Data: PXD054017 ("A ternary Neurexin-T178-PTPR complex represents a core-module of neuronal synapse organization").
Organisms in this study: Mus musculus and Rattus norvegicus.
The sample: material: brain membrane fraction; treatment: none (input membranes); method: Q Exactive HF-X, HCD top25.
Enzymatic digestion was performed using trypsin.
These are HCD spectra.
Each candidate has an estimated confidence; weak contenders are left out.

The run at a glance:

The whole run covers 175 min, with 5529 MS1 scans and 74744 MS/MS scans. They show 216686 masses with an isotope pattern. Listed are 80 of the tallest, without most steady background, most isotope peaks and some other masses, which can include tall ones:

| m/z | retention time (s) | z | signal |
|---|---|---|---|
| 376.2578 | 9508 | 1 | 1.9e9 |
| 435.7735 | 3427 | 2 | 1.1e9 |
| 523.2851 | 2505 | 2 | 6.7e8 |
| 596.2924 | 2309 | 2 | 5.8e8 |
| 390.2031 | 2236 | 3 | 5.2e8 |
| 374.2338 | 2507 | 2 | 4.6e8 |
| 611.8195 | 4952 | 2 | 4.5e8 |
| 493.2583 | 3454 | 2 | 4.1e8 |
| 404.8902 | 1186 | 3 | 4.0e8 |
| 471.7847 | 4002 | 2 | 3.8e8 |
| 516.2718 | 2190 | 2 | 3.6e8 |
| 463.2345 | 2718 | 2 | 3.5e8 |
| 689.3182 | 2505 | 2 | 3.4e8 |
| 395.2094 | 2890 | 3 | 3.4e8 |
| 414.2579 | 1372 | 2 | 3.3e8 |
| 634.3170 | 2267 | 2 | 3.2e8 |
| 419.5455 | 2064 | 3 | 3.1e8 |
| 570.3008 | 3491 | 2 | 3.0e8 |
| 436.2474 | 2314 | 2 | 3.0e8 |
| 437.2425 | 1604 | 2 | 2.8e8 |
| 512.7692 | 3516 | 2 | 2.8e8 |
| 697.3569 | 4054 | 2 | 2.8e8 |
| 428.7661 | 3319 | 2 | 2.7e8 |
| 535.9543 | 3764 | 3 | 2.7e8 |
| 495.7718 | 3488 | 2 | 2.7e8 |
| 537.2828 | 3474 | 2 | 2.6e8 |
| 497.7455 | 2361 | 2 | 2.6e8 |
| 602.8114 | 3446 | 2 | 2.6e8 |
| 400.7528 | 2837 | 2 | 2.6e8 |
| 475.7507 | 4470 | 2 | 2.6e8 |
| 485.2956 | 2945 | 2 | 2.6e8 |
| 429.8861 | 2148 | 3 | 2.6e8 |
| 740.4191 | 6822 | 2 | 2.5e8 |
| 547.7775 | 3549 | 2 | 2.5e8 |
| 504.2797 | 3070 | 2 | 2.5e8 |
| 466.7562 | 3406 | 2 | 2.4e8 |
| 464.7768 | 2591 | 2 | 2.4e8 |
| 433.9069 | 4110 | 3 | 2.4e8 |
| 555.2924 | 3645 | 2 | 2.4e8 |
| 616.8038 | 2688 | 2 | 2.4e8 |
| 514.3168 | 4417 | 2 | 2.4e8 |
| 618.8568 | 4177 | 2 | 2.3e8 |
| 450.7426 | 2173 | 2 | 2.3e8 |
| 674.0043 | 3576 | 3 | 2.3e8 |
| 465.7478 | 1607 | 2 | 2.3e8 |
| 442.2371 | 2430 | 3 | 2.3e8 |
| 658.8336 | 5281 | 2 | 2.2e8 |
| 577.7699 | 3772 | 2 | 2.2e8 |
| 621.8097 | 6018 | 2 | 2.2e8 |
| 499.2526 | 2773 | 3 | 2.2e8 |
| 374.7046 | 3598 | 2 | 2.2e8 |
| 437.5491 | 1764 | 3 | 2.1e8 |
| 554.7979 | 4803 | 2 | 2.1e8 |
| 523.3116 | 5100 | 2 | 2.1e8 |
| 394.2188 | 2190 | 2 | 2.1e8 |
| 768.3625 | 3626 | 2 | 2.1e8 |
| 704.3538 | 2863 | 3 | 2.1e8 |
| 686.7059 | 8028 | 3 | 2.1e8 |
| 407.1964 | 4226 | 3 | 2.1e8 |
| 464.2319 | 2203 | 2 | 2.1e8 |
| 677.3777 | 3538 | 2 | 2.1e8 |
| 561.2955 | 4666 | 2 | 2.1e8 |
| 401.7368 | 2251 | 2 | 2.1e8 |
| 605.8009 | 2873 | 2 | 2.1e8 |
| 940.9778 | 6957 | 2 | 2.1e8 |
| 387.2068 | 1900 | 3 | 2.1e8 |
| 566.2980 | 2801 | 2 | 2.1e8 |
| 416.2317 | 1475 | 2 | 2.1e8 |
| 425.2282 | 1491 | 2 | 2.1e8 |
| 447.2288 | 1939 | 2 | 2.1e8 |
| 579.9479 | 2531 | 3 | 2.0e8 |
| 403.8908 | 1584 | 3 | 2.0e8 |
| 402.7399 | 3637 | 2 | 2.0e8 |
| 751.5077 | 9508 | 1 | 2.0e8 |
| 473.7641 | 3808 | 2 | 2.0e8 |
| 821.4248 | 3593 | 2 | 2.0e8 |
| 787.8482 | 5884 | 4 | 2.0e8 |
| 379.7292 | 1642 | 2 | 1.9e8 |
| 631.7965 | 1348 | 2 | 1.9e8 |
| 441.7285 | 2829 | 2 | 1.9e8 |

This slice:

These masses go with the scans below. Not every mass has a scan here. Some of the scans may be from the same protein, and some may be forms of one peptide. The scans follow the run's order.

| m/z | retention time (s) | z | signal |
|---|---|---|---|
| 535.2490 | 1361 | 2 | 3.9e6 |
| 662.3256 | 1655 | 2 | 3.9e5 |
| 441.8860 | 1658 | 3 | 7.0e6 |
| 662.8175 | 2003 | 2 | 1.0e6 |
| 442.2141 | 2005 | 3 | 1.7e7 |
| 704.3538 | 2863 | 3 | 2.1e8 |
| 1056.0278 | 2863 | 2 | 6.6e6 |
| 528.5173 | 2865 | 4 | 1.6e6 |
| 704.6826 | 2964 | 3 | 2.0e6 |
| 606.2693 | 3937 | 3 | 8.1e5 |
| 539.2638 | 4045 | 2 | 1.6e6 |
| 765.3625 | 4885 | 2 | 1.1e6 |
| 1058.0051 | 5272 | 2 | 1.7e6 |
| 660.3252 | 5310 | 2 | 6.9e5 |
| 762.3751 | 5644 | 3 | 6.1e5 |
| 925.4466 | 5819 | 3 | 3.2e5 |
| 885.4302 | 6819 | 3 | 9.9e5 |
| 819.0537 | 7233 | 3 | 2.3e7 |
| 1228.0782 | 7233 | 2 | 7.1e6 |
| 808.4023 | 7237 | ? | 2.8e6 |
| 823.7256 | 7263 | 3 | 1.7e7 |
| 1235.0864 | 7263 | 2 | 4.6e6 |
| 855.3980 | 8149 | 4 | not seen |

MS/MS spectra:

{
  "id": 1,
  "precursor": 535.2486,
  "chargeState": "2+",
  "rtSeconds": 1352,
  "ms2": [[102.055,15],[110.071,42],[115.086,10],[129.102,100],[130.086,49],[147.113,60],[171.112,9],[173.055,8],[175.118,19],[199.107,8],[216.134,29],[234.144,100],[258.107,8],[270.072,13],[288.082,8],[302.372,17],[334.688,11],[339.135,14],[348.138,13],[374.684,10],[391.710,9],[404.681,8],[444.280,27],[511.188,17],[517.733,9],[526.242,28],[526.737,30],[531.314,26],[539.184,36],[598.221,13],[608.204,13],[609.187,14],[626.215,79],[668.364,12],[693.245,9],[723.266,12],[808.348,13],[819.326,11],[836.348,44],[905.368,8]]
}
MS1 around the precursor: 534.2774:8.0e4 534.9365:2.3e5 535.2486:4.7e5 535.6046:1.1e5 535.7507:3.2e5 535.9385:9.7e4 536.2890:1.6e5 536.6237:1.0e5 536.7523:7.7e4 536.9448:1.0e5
Peak annotations: y1 = 147.11 | y2 = 234.14 | y4 = 444.28 | y5 = 531.31 | y6 = 668.36 | y6^2+ = 334.69 | y7^2+ = 391.71 | b2 = 173.06 | b3 = 288.08 | b5 = 539.18 | b6 = 626.22 | b7 = 723.27 | b8 = 836.35 | y1-H2O = 129.10 | y1-NH3 = 130.09 | y2-H2O = 216.13 | b3-H2O = 270.07 | b6-H2O = 608.20 | b6-NH3 = 609.19 | b8-NH3 = 819.33 | b9-H2O = 905.37 | a5 = 511.19 | a6 = 598.22 | a8 = 808.35 | parent-H2O^2+ = 526.24 | parent-NH3^2+ = 526.74 | internal NHS = 339.14 | imm. H = 110.07
Likeliest peptide: [+27.9949]-GSDNHSPISK (0.60); GS[+27.9949]DNHSPISK (0.25)
The fragments leave the site open.

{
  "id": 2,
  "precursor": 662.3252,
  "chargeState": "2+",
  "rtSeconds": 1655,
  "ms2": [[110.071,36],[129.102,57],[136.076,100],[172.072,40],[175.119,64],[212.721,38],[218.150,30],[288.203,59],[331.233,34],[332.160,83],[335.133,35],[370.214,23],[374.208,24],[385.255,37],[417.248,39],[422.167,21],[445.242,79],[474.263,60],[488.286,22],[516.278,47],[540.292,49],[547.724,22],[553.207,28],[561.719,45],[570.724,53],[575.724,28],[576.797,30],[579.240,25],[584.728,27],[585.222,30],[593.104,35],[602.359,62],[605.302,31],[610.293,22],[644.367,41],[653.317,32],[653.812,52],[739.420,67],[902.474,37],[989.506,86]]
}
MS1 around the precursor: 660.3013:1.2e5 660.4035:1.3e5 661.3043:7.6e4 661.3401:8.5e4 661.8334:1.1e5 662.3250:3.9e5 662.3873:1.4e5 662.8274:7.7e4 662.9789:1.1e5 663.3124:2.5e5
Peak annotations: y1 = 175.12 | y2 = 288.20 | y3 = 417.25 | y4 = 474.26 | y5 = 602.36 | y6 = 739.42 | y6^2+ = 370.21 | y7 = 902.47 | y8 = 989.51 | y9^2+ = 576.80 | y10^2+ = 605.30 | b2 = 172.07 | b3 = 335.13 | b4 = 422.17 | b5 = 585.22 | parent-H2O^2+ = 653.32 | parent-NH3^2+ = 653.81 | imm. H = 110.07 | imm. Y = 136.08
Likeliest peptide: NGYSYHKGELR (0.99)

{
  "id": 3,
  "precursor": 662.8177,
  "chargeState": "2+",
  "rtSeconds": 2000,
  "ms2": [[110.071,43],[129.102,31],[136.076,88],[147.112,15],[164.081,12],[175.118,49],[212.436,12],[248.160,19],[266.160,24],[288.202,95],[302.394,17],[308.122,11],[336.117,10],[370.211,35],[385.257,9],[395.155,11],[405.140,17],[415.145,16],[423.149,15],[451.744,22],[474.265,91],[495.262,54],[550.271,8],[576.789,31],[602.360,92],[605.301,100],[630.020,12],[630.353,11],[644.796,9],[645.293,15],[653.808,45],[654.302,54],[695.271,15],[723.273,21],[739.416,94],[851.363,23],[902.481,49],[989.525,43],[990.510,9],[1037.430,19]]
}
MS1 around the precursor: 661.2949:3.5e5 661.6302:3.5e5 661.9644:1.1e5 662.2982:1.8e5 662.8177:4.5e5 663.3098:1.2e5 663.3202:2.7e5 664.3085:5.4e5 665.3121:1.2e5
Relative to scan 2, the neutral mass is about 0.98 Da heavier. Recurring here: scan 2's y4, y5, y6, y6^2+, y7, y8, y9^2+ and y10^2+. Shifted by that mass: scan 2's b3 to 336.12, b4 to 423.15.
Peak annotations: y1 = 175.12 | y2 = 288.20 | y4 = 474.27 | y5 = 602.36 | y6 = 739.42 | y6^2+ = 370.21 | y7 = 902.48 | y7^2+ = 451.74 | y8 = 989.53 | y8^2+ = 495.26 | y9^2+ = 576.79 | y10^2+ = 605.30 | b3 = 336.12 | b4 = 423.15 | b6 = 723.27 | b7 = 851.36 | b9 = 1037.43 | b4-H2O = 405.14 | a3 = 308.12 | a4 = 395.16 | a6 = 695.27 | parent-H2O^2+ = 653.81 | parent-NH3^2+ = 654.30 | internal HK = 266.16 | imm. H = 110.07 | imm. Y = 136.08
Likeliest peptide: N[+0.9840]GYSYHKGELR (0.99)

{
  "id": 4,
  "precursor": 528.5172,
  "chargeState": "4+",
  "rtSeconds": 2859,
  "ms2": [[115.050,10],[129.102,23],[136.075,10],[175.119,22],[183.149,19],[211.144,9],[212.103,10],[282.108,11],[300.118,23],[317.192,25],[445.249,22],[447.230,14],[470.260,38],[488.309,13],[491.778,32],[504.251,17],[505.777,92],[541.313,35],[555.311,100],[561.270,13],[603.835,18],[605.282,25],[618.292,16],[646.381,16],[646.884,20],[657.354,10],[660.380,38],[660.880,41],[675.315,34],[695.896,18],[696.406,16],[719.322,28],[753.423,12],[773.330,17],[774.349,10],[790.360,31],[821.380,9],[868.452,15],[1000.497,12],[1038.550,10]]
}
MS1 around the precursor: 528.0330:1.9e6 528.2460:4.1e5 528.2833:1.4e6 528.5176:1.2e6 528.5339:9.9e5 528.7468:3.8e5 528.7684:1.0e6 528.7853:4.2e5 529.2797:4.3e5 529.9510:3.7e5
Peak annotations: y1 = 175.12 | y4 = 447.23 | y5 = 504.25 | y6 = 561.27 | y7 = 618.29 | y8 = 675.32 | b7 = 657.35 | b9 = 868.45 | b11 = 1038.55 | internal PSD-H2O = 282.11 | internal PSD = 300.12
Likeliest peptide: IKTDGAAPNVAPSDVGGGGGTNR (0.90)
Likely interfering peptide: RRQEQIQAVPIANC[+57.0215]QAAR, 4+, precursor 528.03. Ions: y3 = 317.19 | y4 = 445.25 | y5 = 605.28 | y6 = 719.32 | y7 = 790.36 | y9 = 1000.50

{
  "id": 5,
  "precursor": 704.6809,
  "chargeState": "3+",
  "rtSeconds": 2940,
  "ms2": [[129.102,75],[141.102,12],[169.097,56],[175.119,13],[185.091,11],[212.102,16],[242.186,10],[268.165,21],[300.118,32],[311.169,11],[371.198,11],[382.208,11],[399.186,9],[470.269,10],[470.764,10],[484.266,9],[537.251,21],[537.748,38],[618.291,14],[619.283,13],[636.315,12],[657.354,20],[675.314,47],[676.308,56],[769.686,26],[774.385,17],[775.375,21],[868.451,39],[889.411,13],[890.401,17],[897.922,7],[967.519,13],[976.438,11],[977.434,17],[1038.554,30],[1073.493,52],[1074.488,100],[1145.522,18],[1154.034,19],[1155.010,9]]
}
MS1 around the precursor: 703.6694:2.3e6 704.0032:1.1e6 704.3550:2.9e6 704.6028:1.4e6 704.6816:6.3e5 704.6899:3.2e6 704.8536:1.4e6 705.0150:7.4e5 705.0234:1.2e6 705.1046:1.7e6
Compared with scan 4, the neutral mass is about 0.98 Da heavier. The peaks in common include scan 4's b7, b9, b11 and y1. Moved by the same mass: that scan's y7 to 619.28, y8 to 676.31.
Peak annotations: y1 = 175.12 | y7 = 619.28 | y8 = 676.31 | y9 = 775.38 | y10 = 890.40 | y11 = 977.43 | y12 = 1074.49 | y12^2+ = 537.75 | y13 = 1145.52 | b2 = 242.19 | b7 = 657.35 | b9 = 868.45 | b10 = 967.52 | b10^2+ = 484.27 | b11 = 1038.55 | internal AP-CO = 141.10 | internal AP = 169.10 | internal PS = 185.09 | internal PN = 212.10 | internal VAP = 268.17 | internal PSD = 300.12 | internal PNV = 311.17 | internal APNV = 382.21 | internal PSDV = 399.19
Likeliest peptide: IKTDGAAPNVAPSDVGGGGGTN[+0.9840]R (0.90)

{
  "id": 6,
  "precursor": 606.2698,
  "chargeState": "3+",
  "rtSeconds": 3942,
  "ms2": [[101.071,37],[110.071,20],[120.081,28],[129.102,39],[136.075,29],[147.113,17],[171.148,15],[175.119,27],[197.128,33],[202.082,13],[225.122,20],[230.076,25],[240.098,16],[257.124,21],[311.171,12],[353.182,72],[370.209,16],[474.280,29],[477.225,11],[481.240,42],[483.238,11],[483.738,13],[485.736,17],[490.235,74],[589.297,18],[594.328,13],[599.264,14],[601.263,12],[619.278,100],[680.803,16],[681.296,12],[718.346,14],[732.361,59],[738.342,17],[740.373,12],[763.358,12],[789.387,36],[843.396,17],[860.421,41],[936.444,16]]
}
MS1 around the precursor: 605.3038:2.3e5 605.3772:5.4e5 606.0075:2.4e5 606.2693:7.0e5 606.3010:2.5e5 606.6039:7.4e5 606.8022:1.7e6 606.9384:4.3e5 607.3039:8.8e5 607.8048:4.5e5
Peak annotations: y1 = 147.11 | y4 = 474.28 | y5 = 589.30 | y6 = 718.35 | y7 = 789.39 | y8 = 936.44 | y10^2+ = 599.26 | y11^2+ = 680.80 | b2 = 230.08 | y1-H2O = 129.10 | a2 = 202.08 | imm. F = 120.08 | imm. Y = 136.08 | y11^2+ M+1 = 681.30
Likeliest peptide: NDGGIYTC[+57.0215]FAEN[+0.9840]NRGK (0.90); NDGGIYTC[+57.0215]FAENN[+0.9840]RGK (0.10)
The fragments leave the site open.

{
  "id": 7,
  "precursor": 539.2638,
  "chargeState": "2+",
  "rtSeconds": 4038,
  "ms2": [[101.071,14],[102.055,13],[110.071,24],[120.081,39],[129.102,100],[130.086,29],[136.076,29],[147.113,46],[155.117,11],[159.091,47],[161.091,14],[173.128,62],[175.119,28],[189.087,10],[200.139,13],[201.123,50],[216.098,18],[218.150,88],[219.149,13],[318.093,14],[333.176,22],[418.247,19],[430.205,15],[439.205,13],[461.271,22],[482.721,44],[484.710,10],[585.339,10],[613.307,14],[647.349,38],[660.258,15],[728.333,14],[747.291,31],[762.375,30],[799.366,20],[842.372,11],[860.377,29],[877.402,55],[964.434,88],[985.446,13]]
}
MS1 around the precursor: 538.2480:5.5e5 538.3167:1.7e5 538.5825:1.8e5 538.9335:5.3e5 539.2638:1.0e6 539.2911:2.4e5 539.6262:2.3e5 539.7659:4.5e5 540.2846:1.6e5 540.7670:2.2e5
Peak annotations: y1 = 147.11 | y2 = 218.15 | y3 = 333.18 | y4 = 461.27 | y5 = 647.35 | y6 = 762.38 | y7 = 877.40 | y7^2+ = 439.21 | y8 = 964.43 | y8^2+ = 482.72 | b2 = 201.12 | b7 = 860.38 | y1-H2O = 129.10 | y1-NH3 = 130.09 | y2-H2O = 200.14 | b7-H2O = 842.37 | a2 = 173.13 | internal SDD = 318.09 | internal DWK = 430.21 | imm. W = 159.09 | y2 M+1 = 219.15
Likeliest peptide: LSDDWKDAK (0.99)

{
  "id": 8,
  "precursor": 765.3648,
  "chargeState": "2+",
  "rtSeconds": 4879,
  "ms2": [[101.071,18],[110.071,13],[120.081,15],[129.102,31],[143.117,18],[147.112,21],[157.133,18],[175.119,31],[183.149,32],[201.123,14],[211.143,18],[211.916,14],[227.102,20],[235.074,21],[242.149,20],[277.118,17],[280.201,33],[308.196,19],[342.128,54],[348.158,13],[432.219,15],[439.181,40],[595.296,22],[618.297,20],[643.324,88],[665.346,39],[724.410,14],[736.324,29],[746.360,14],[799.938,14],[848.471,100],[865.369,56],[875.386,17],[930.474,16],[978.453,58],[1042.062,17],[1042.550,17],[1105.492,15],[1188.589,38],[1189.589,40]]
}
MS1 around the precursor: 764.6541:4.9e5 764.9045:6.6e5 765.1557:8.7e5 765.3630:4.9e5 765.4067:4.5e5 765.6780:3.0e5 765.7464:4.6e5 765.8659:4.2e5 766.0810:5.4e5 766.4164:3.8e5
Peak annotations: y1 = 147.11 | y7 = 736.32 | y8 = 865.37 | y9 = 978.45 | y11 = 1188.59 | y12^2+ = 643.32 | b3 = 342.13 | b4 = 439.18 | b6 = 665.35 | y1-H2O = 129.10 | y2-NH3 = 201.12 | internal PPI = 308.20 | y11 M+1 = 1189.59
Likeliest peptide: [+27.9949]-TDPPIIEGNMESAK (0.90)

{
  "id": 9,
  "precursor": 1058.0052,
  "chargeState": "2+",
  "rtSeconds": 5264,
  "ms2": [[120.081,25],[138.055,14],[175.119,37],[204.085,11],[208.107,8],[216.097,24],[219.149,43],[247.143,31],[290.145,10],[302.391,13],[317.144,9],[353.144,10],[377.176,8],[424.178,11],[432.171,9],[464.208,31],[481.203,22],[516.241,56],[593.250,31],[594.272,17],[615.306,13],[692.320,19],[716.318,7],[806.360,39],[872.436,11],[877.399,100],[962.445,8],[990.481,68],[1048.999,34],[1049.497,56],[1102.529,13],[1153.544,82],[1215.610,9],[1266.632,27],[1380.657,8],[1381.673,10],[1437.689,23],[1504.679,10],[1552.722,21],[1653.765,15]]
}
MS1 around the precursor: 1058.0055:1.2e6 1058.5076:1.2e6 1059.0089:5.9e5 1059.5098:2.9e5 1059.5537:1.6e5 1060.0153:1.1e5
Peak annotations: y1 = 175.12 | y2 = 290.15 | y3 = 377.18 | y4 = 464.21 | y5 = 593.25 | y6 = 692.32 | y7 = 806.36 | y8 = 877.40 | y9 = 990.48 | y10 = 1153.54 | y11 = 1266.63 | y13 = 1437.69 | y14 = 1552.72 | y15 = 1653.77 | b2 = 247.14 | a2 = 219.15 | parent-H2O^2+ = 1049.00 | internal SQ = 216.10 | internal SQT = 317.14 | internal SQTN[+0.9840] = 432.17 | imm. F = 120.08 | parent-H2O^2+ M+1 = 1049.50
Likeliest peptide: FVSQTN[+0.9840]GNLYIANVESSDR (0.40)

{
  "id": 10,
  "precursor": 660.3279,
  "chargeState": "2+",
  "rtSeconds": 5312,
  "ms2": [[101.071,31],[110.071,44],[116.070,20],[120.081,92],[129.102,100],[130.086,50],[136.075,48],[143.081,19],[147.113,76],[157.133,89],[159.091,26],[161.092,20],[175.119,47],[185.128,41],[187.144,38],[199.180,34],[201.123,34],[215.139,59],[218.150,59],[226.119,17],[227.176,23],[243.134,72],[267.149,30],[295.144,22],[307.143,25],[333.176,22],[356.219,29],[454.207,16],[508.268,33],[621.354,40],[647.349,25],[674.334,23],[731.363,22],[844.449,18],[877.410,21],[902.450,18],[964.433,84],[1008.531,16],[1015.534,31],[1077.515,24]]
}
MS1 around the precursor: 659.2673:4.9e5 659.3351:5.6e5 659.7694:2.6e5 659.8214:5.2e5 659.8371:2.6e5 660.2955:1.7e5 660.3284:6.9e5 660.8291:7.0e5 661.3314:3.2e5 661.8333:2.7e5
Relative to scan 7, this peptide measures about 242.13 Da heavier. Recurring here: scan 7's y1, y2, y3, y5, y7 and y8.
Peak annotations: y1 = 147.11 | y2 = 218.15 | y3 = 333.18 | y5 = 647.35 | y7 = 877.41 | y8 = 964.43 | y9 = 1077.52 | b2 = 243.13 | b3 = 356.22 | y1-H2O = 129.10 | y1-NH3 = 130.09 | y2-NH3 = 201.12 | a2 = 215.14 | imm. W = 159.09
Likeliest peptide: [+27.9949]-TILSDDWKDAK (0.75); T[+27.9949]ILSDDWKDAK (0.10)
The fragments leave the site open.

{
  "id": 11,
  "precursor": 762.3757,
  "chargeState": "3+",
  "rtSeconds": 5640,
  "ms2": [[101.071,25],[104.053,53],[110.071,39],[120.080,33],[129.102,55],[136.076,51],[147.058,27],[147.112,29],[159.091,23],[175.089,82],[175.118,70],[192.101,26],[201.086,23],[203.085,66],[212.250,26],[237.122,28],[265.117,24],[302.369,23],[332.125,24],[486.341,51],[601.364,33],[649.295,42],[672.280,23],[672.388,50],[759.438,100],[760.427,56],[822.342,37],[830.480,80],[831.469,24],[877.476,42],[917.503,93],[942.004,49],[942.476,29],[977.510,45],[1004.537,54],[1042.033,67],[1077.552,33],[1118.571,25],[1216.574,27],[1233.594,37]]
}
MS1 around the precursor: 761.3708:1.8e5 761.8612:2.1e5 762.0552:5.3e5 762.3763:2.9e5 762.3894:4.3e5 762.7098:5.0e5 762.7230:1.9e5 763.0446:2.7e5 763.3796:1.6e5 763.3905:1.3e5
Peak annotations: y1 = 175.12 | y4 = 486.34 | y5 = 601.36 | y6 = 672.39 | y7 = 759.44 | y8 = 830.48 | y9 = 917.50 | y10 = 1004.54 | y11 = 1118.57 | y12 = 1233.59 | b2 = 265.12 | y12-NH3 = 1216.57 | b7-H2O = 822.34 | a2 = 237.12 | imm. Q = 101.07 | imm. Y = 136.08 | y8 M+1 = 831.47
Likeliest peptide: YTC[+71.0371]TAQTIVDNSSASADLVVR (0.70)

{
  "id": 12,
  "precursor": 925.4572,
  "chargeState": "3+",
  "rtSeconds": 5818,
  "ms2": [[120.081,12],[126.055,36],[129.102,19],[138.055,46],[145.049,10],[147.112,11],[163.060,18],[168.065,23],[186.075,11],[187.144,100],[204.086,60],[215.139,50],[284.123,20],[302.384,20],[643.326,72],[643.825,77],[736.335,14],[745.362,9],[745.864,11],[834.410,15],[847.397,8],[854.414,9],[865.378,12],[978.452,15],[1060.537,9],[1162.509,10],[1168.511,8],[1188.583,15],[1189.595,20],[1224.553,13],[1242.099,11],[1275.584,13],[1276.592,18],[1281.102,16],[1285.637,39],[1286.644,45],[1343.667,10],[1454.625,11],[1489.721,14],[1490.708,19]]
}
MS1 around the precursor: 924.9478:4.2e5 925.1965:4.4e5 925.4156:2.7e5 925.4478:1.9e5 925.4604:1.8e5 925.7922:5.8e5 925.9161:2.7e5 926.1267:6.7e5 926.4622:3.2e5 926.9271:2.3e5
Against scan 8, the neutral mass is about 1244.63 Da heavier. Shared peaks include scan 8's y1, y7, y8, y9, y11 and y12^2+.
Peak annotations: y1 = 147.11 | y7 = 736.34 | y8 = 865.38 | y9 = 978.45 | y11 = 1188.58 | y12 = 1285.64 | y12^2+ = 643.33 | b2 = 215.14 | b13 = 1489.72 | b13^2+ = 745.36 | y1-H2O = 129.10 | a2 = 187.14 | y12^2+ M+1 = 643.83 | b13^2+ M+1 = 745.86 | y11 M+1 = 1189.60 | y12 M+1 = 1286.64 | b13 M+1 = 1490.71
Likeliest peptide: TILSDDWKDAKTDPPIIEGNMESAK (0.90)

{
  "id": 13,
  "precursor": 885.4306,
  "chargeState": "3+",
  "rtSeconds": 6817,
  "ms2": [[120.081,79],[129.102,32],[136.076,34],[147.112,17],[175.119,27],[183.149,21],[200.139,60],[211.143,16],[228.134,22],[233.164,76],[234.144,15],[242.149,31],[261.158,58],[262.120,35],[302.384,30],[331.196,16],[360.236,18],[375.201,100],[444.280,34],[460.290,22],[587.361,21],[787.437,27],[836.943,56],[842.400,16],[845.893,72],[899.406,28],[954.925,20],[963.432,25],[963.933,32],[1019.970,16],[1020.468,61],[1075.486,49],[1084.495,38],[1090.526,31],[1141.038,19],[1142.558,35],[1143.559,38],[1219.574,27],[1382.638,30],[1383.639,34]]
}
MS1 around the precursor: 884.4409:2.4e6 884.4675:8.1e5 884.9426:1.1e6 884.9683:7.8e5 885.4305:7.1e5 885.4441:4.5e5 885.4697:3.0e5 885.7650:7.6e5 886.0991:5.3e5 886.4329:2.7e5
Peak annotations: y1 = 147.11 | y3 = 360.24 | y5 = 587.36 | y7 = 787.44 | y9 = 1090.53 | y10 = 1219.57 | y11 = 1382.64 | y16^2+ = 963.43 | y17^2+ = 1019.97 | b2 = 261.16 | b3 = 375.20 | y1-H2O = 129.10 | y16-NH3^2+ = 954.93 | y18-NH3^2+ = 1075.49 | a2 = 233.16 | internal NI-CO = 200.14 | internal NI = 228.13 | internal IQ = 242.15 | internal FN = 262.12 | imm. F = 120.08 | imm. Y = 136.08 | y16^2+ M+1 = 963.93 | y11 M+1 = 1383.64
Likeliest peptide: IFNIQLEDEGLYEC[+71.0371]EAENIRGK (0.70)

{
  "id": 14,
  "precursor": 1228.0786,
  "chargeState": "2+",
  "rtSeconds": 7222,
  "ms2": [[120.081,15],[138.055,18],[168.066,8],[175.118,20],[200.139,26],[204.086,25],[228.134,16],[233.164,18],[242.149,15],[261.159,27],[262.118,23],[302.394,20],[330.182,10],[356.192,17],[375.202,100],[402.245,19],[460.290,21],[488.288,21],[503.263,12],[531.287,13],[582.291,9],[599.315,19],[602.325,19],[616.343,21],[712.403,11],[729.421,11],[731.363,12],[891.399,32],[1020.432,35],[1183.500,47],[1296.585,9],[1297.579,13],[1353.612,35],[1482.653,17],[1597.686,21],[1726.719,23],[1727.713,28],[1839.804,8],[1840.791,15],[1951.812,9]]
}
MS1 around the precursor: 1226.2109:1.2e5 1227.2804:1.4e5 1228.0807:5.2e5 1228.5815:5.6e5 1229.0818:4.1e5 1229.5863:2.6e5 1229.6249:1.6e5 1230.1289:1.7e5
Peak annotations: y1 = 175.12 | y3 = 402.25 | y4 = 531.29 | y5 = 602.33 | y6 = 731.36 | y7 = 891.40 | y8 = 1020.43 | y9 = 1183.50 | y10 = 1296.59 | y11 = 1353.61 | y12 = 1482.65 | y13 = 1597.69 | y14 = 1726.72 | y15 = 1839.80 | b2 = 261.16 | b3 = 375.20 | b4 = 488.29 | b5 = 616.34 | b6 = 729.42 | b5-NH3 = 599.32 | b6-NH3 = 712.40 | a2 = 233.16 | a4 = 460.29 | internal NI-CO = 200.14 | internal NI = 228.13 | internal IQ = 242.15 | internal FN = 262.12 | internal NIQ = 356.19 | internal FNIQ = 503.26 | imm. F = 120.08 | y10 M+1 = 1297.58 | y14 M+1 = 1727.71 | y15 M+1 = 1840.79
Likeliest peptide: IFNIQLEDEGLYEC[+57.0215]EAENIR (0.99)

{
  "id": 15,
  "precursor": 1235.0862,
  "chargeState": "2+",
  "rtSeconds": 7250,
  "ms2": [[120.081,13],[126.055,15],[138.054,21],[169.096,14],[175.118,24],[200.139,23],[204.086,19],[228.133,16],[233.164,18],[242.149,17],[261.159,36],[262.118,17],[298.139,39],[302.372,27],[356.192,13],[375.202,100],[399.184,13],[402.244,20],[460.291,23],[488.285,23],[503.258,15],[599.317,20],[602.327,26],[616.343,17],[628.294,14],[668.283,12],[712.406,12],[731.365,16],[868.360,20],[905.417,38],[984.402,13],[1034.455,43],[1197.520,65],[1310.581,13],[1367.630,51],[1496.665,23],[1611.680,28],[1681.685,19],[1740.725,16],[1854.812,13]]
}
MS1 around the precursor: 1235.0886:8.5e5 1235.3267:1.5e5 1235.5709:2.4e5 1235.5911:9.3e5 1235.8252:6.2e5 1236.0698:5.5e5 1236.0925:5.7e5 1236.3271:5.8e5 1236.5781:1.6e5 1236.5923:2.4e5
Compared with scan 14, the neutral mass is about 14.02 Da heavier. The peaks in common include that scan's b2, b3, b4, b5, y1, y3, y5 and y6. Moved by the same mass: that scan's y7 to 905.42, y8 to 1034.46, y9 to 1197.52, y11 to 1367.63, y12 to 1496.67.
Peak annotations: y1 = 175.12 | y3 = 402.24 | y5 = 602.33 | y6 = 731.37 | y7 = 905.42 | y8 = 1034.46 | y9 = 1197.52 | y11 = 1367.63 | y12 = 1496.67 | y13 = 1611.68 | y14 = 1740.73 | b2 = 261.16 | b3 = 375.20 | b4 = 488.29 | b5 = 616.34 | b5-NH3 = 599.32 | b6-NH3 = 712.41 | a2 = 233.16 | a4 = 460.29 | internal NI-CO = 200.14 | internal NI = 228.13 | internal IQ = 242.15 | internal FN = 262.12 | internal NIQ = 356.19 | internal FNIQ = 503.26 | imm. F = 120.08
Likeliest peptide: IFNIQLEDEGLYEC[+71.0371]EAENIR (0.90)

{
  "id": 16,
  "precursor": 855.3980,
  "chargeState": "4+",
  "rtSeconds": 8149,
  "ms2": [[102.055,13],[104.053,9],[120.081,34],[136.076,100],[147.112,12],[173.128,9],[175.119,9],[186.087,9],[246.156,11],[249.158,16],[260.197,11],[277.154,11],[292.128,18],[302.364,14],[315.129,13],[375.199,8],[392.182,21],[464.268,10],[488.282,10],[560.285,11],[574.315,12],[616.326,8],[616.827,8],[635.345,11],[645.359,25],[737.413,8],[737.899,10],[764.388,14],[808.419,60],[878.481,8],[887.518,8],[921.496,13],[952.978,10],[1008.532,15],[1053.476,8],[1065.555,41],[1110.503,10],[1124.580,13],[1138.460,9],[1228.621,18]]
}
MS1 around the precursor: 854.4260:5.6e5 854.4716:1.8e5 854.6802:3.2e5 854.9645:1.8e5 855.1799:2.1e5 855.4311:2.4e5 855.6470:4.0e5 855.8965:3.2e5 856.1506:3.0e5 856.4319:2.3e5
Peak annotations: y1 = 147.11 | y2 = 260.20 | y5 = 574.32 | y6 = 645.36 | y7 = 808.42 | y8 = 921.50 | y9 = 1008.53 | y10 = 1065.56 | y11 = 1228.62 | b2 = 277.15 | b3 = 392.18 | b9 = 1053.48 | b10 = 1110.50 | a2 = 249.16 | internal NA = 186.09 | internal YQ = 292.13 | internal ENA = 315.13 | imm. E = 102.06 | imm. M = 104.05 | imm. F = 120.08 | imm. Y = 136.08
Likeliest peptide: LYDVTFENAGMYQC[+57.0215]IAENAYGSIYANAELK (0.90)

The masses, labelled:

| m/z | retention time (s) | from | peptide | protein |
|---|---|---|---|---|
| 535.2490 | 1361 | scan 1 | [+27.9949]-GSDNHSPISK (site uncertain) | Cntn1 |
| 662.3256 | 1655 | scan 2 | NGYSYHKGELR | Cntn1 |
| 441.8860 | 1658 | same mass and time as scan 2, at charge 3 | NGYSYHKGELR | Cntn1 |
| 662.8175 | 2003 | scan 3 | N[+0.9840]GYSYHKGELR | Cntn1 |
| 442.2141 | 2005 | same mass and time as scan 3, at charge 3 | N[+0.9840]GYSYHKGELR | Cntn1 |
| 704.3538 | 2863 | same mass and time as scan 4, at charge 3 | IKTDGAAPNVAPSDVGGGGGTNR | Cntn1 |
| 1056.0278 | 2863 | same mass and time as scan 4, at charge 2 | IKTDGAAPNVAPSDVGGGGGTNR | Cntn1 |
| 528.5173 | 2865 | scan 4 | IKTDGAAPNVAPSDVGGGGGTNR | Cntn1 |
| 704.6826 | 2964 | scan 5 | IKTDGAAPNVAPSDVGGGGGTN[+0.9840]R | Cntn1 |
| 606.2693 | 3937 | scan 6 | NDGGIYTC[+57.0215]FAEN[+0.9840]NRGK (site uncertain) | Cntn1 |
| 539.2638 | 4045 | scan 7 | LSDDWKDAK | Cntn1 |
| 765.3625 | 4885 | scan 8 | [+27.9949]-TDPPIIEGNMESAK | Cntn1 |
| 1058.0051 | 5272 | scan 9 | FVSQTN[+0.9840]GNLYIANVESSDR (only a guess) | Cntn1, if the peptide is right |
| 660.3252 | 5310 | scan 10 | [+27.9949]-TILSDDWKDAK (site uncertain) | Cntn1 |
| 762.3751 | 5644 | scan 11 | YTC[+71.0371]TAQTIVDNSSASADLVVR (uncertain) | Cntn1, if the peptide is right |
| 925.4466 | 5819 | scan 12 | TILSDDWKDAKTDPPIIEGNMESAK | Cntn1 |
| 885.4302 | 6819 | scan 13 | IFNIQLEDEGLYEC[+71.0371]EAENIRGK (uncertain) | Cntn1, if the peptide is right |
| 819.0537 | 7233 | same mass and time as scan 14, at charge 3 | IFNIQLEDEGLYEC[+57.0215]EAENIR | Cntn1 |
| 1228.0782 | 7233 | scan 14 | IFNIQLEDEGLYEC[+57.0215]EAENIR | Cntn1 |
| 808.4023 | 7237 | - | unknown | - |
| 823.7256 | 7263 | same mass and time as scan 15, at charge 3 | IFNIQLEDEGLYEC[+71.0371]EAENIR | Cntn1 |
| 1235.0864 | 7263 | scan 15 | IFNIQLEDEGLYEC[+71.0371]EAENIR | Cntn1 |
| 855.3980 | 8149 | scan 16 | LYDVTFENAGMYQC[+57.0215]IAENAYGSIYANAELK | Cntn1 |

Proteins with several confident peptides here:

- Scans 1, 2, 3, 4, 5, 6, 7, 8, 10, 12, 14, 15 and 16: 10 peptides of Contactin-1 (Cntn1, P12960). These scans cover residues 297-316, 367-407, 477-492, 629-638, 645-669 and 701-723 of its 1020 residues. Scans 9, 11 and 13 may belong here too.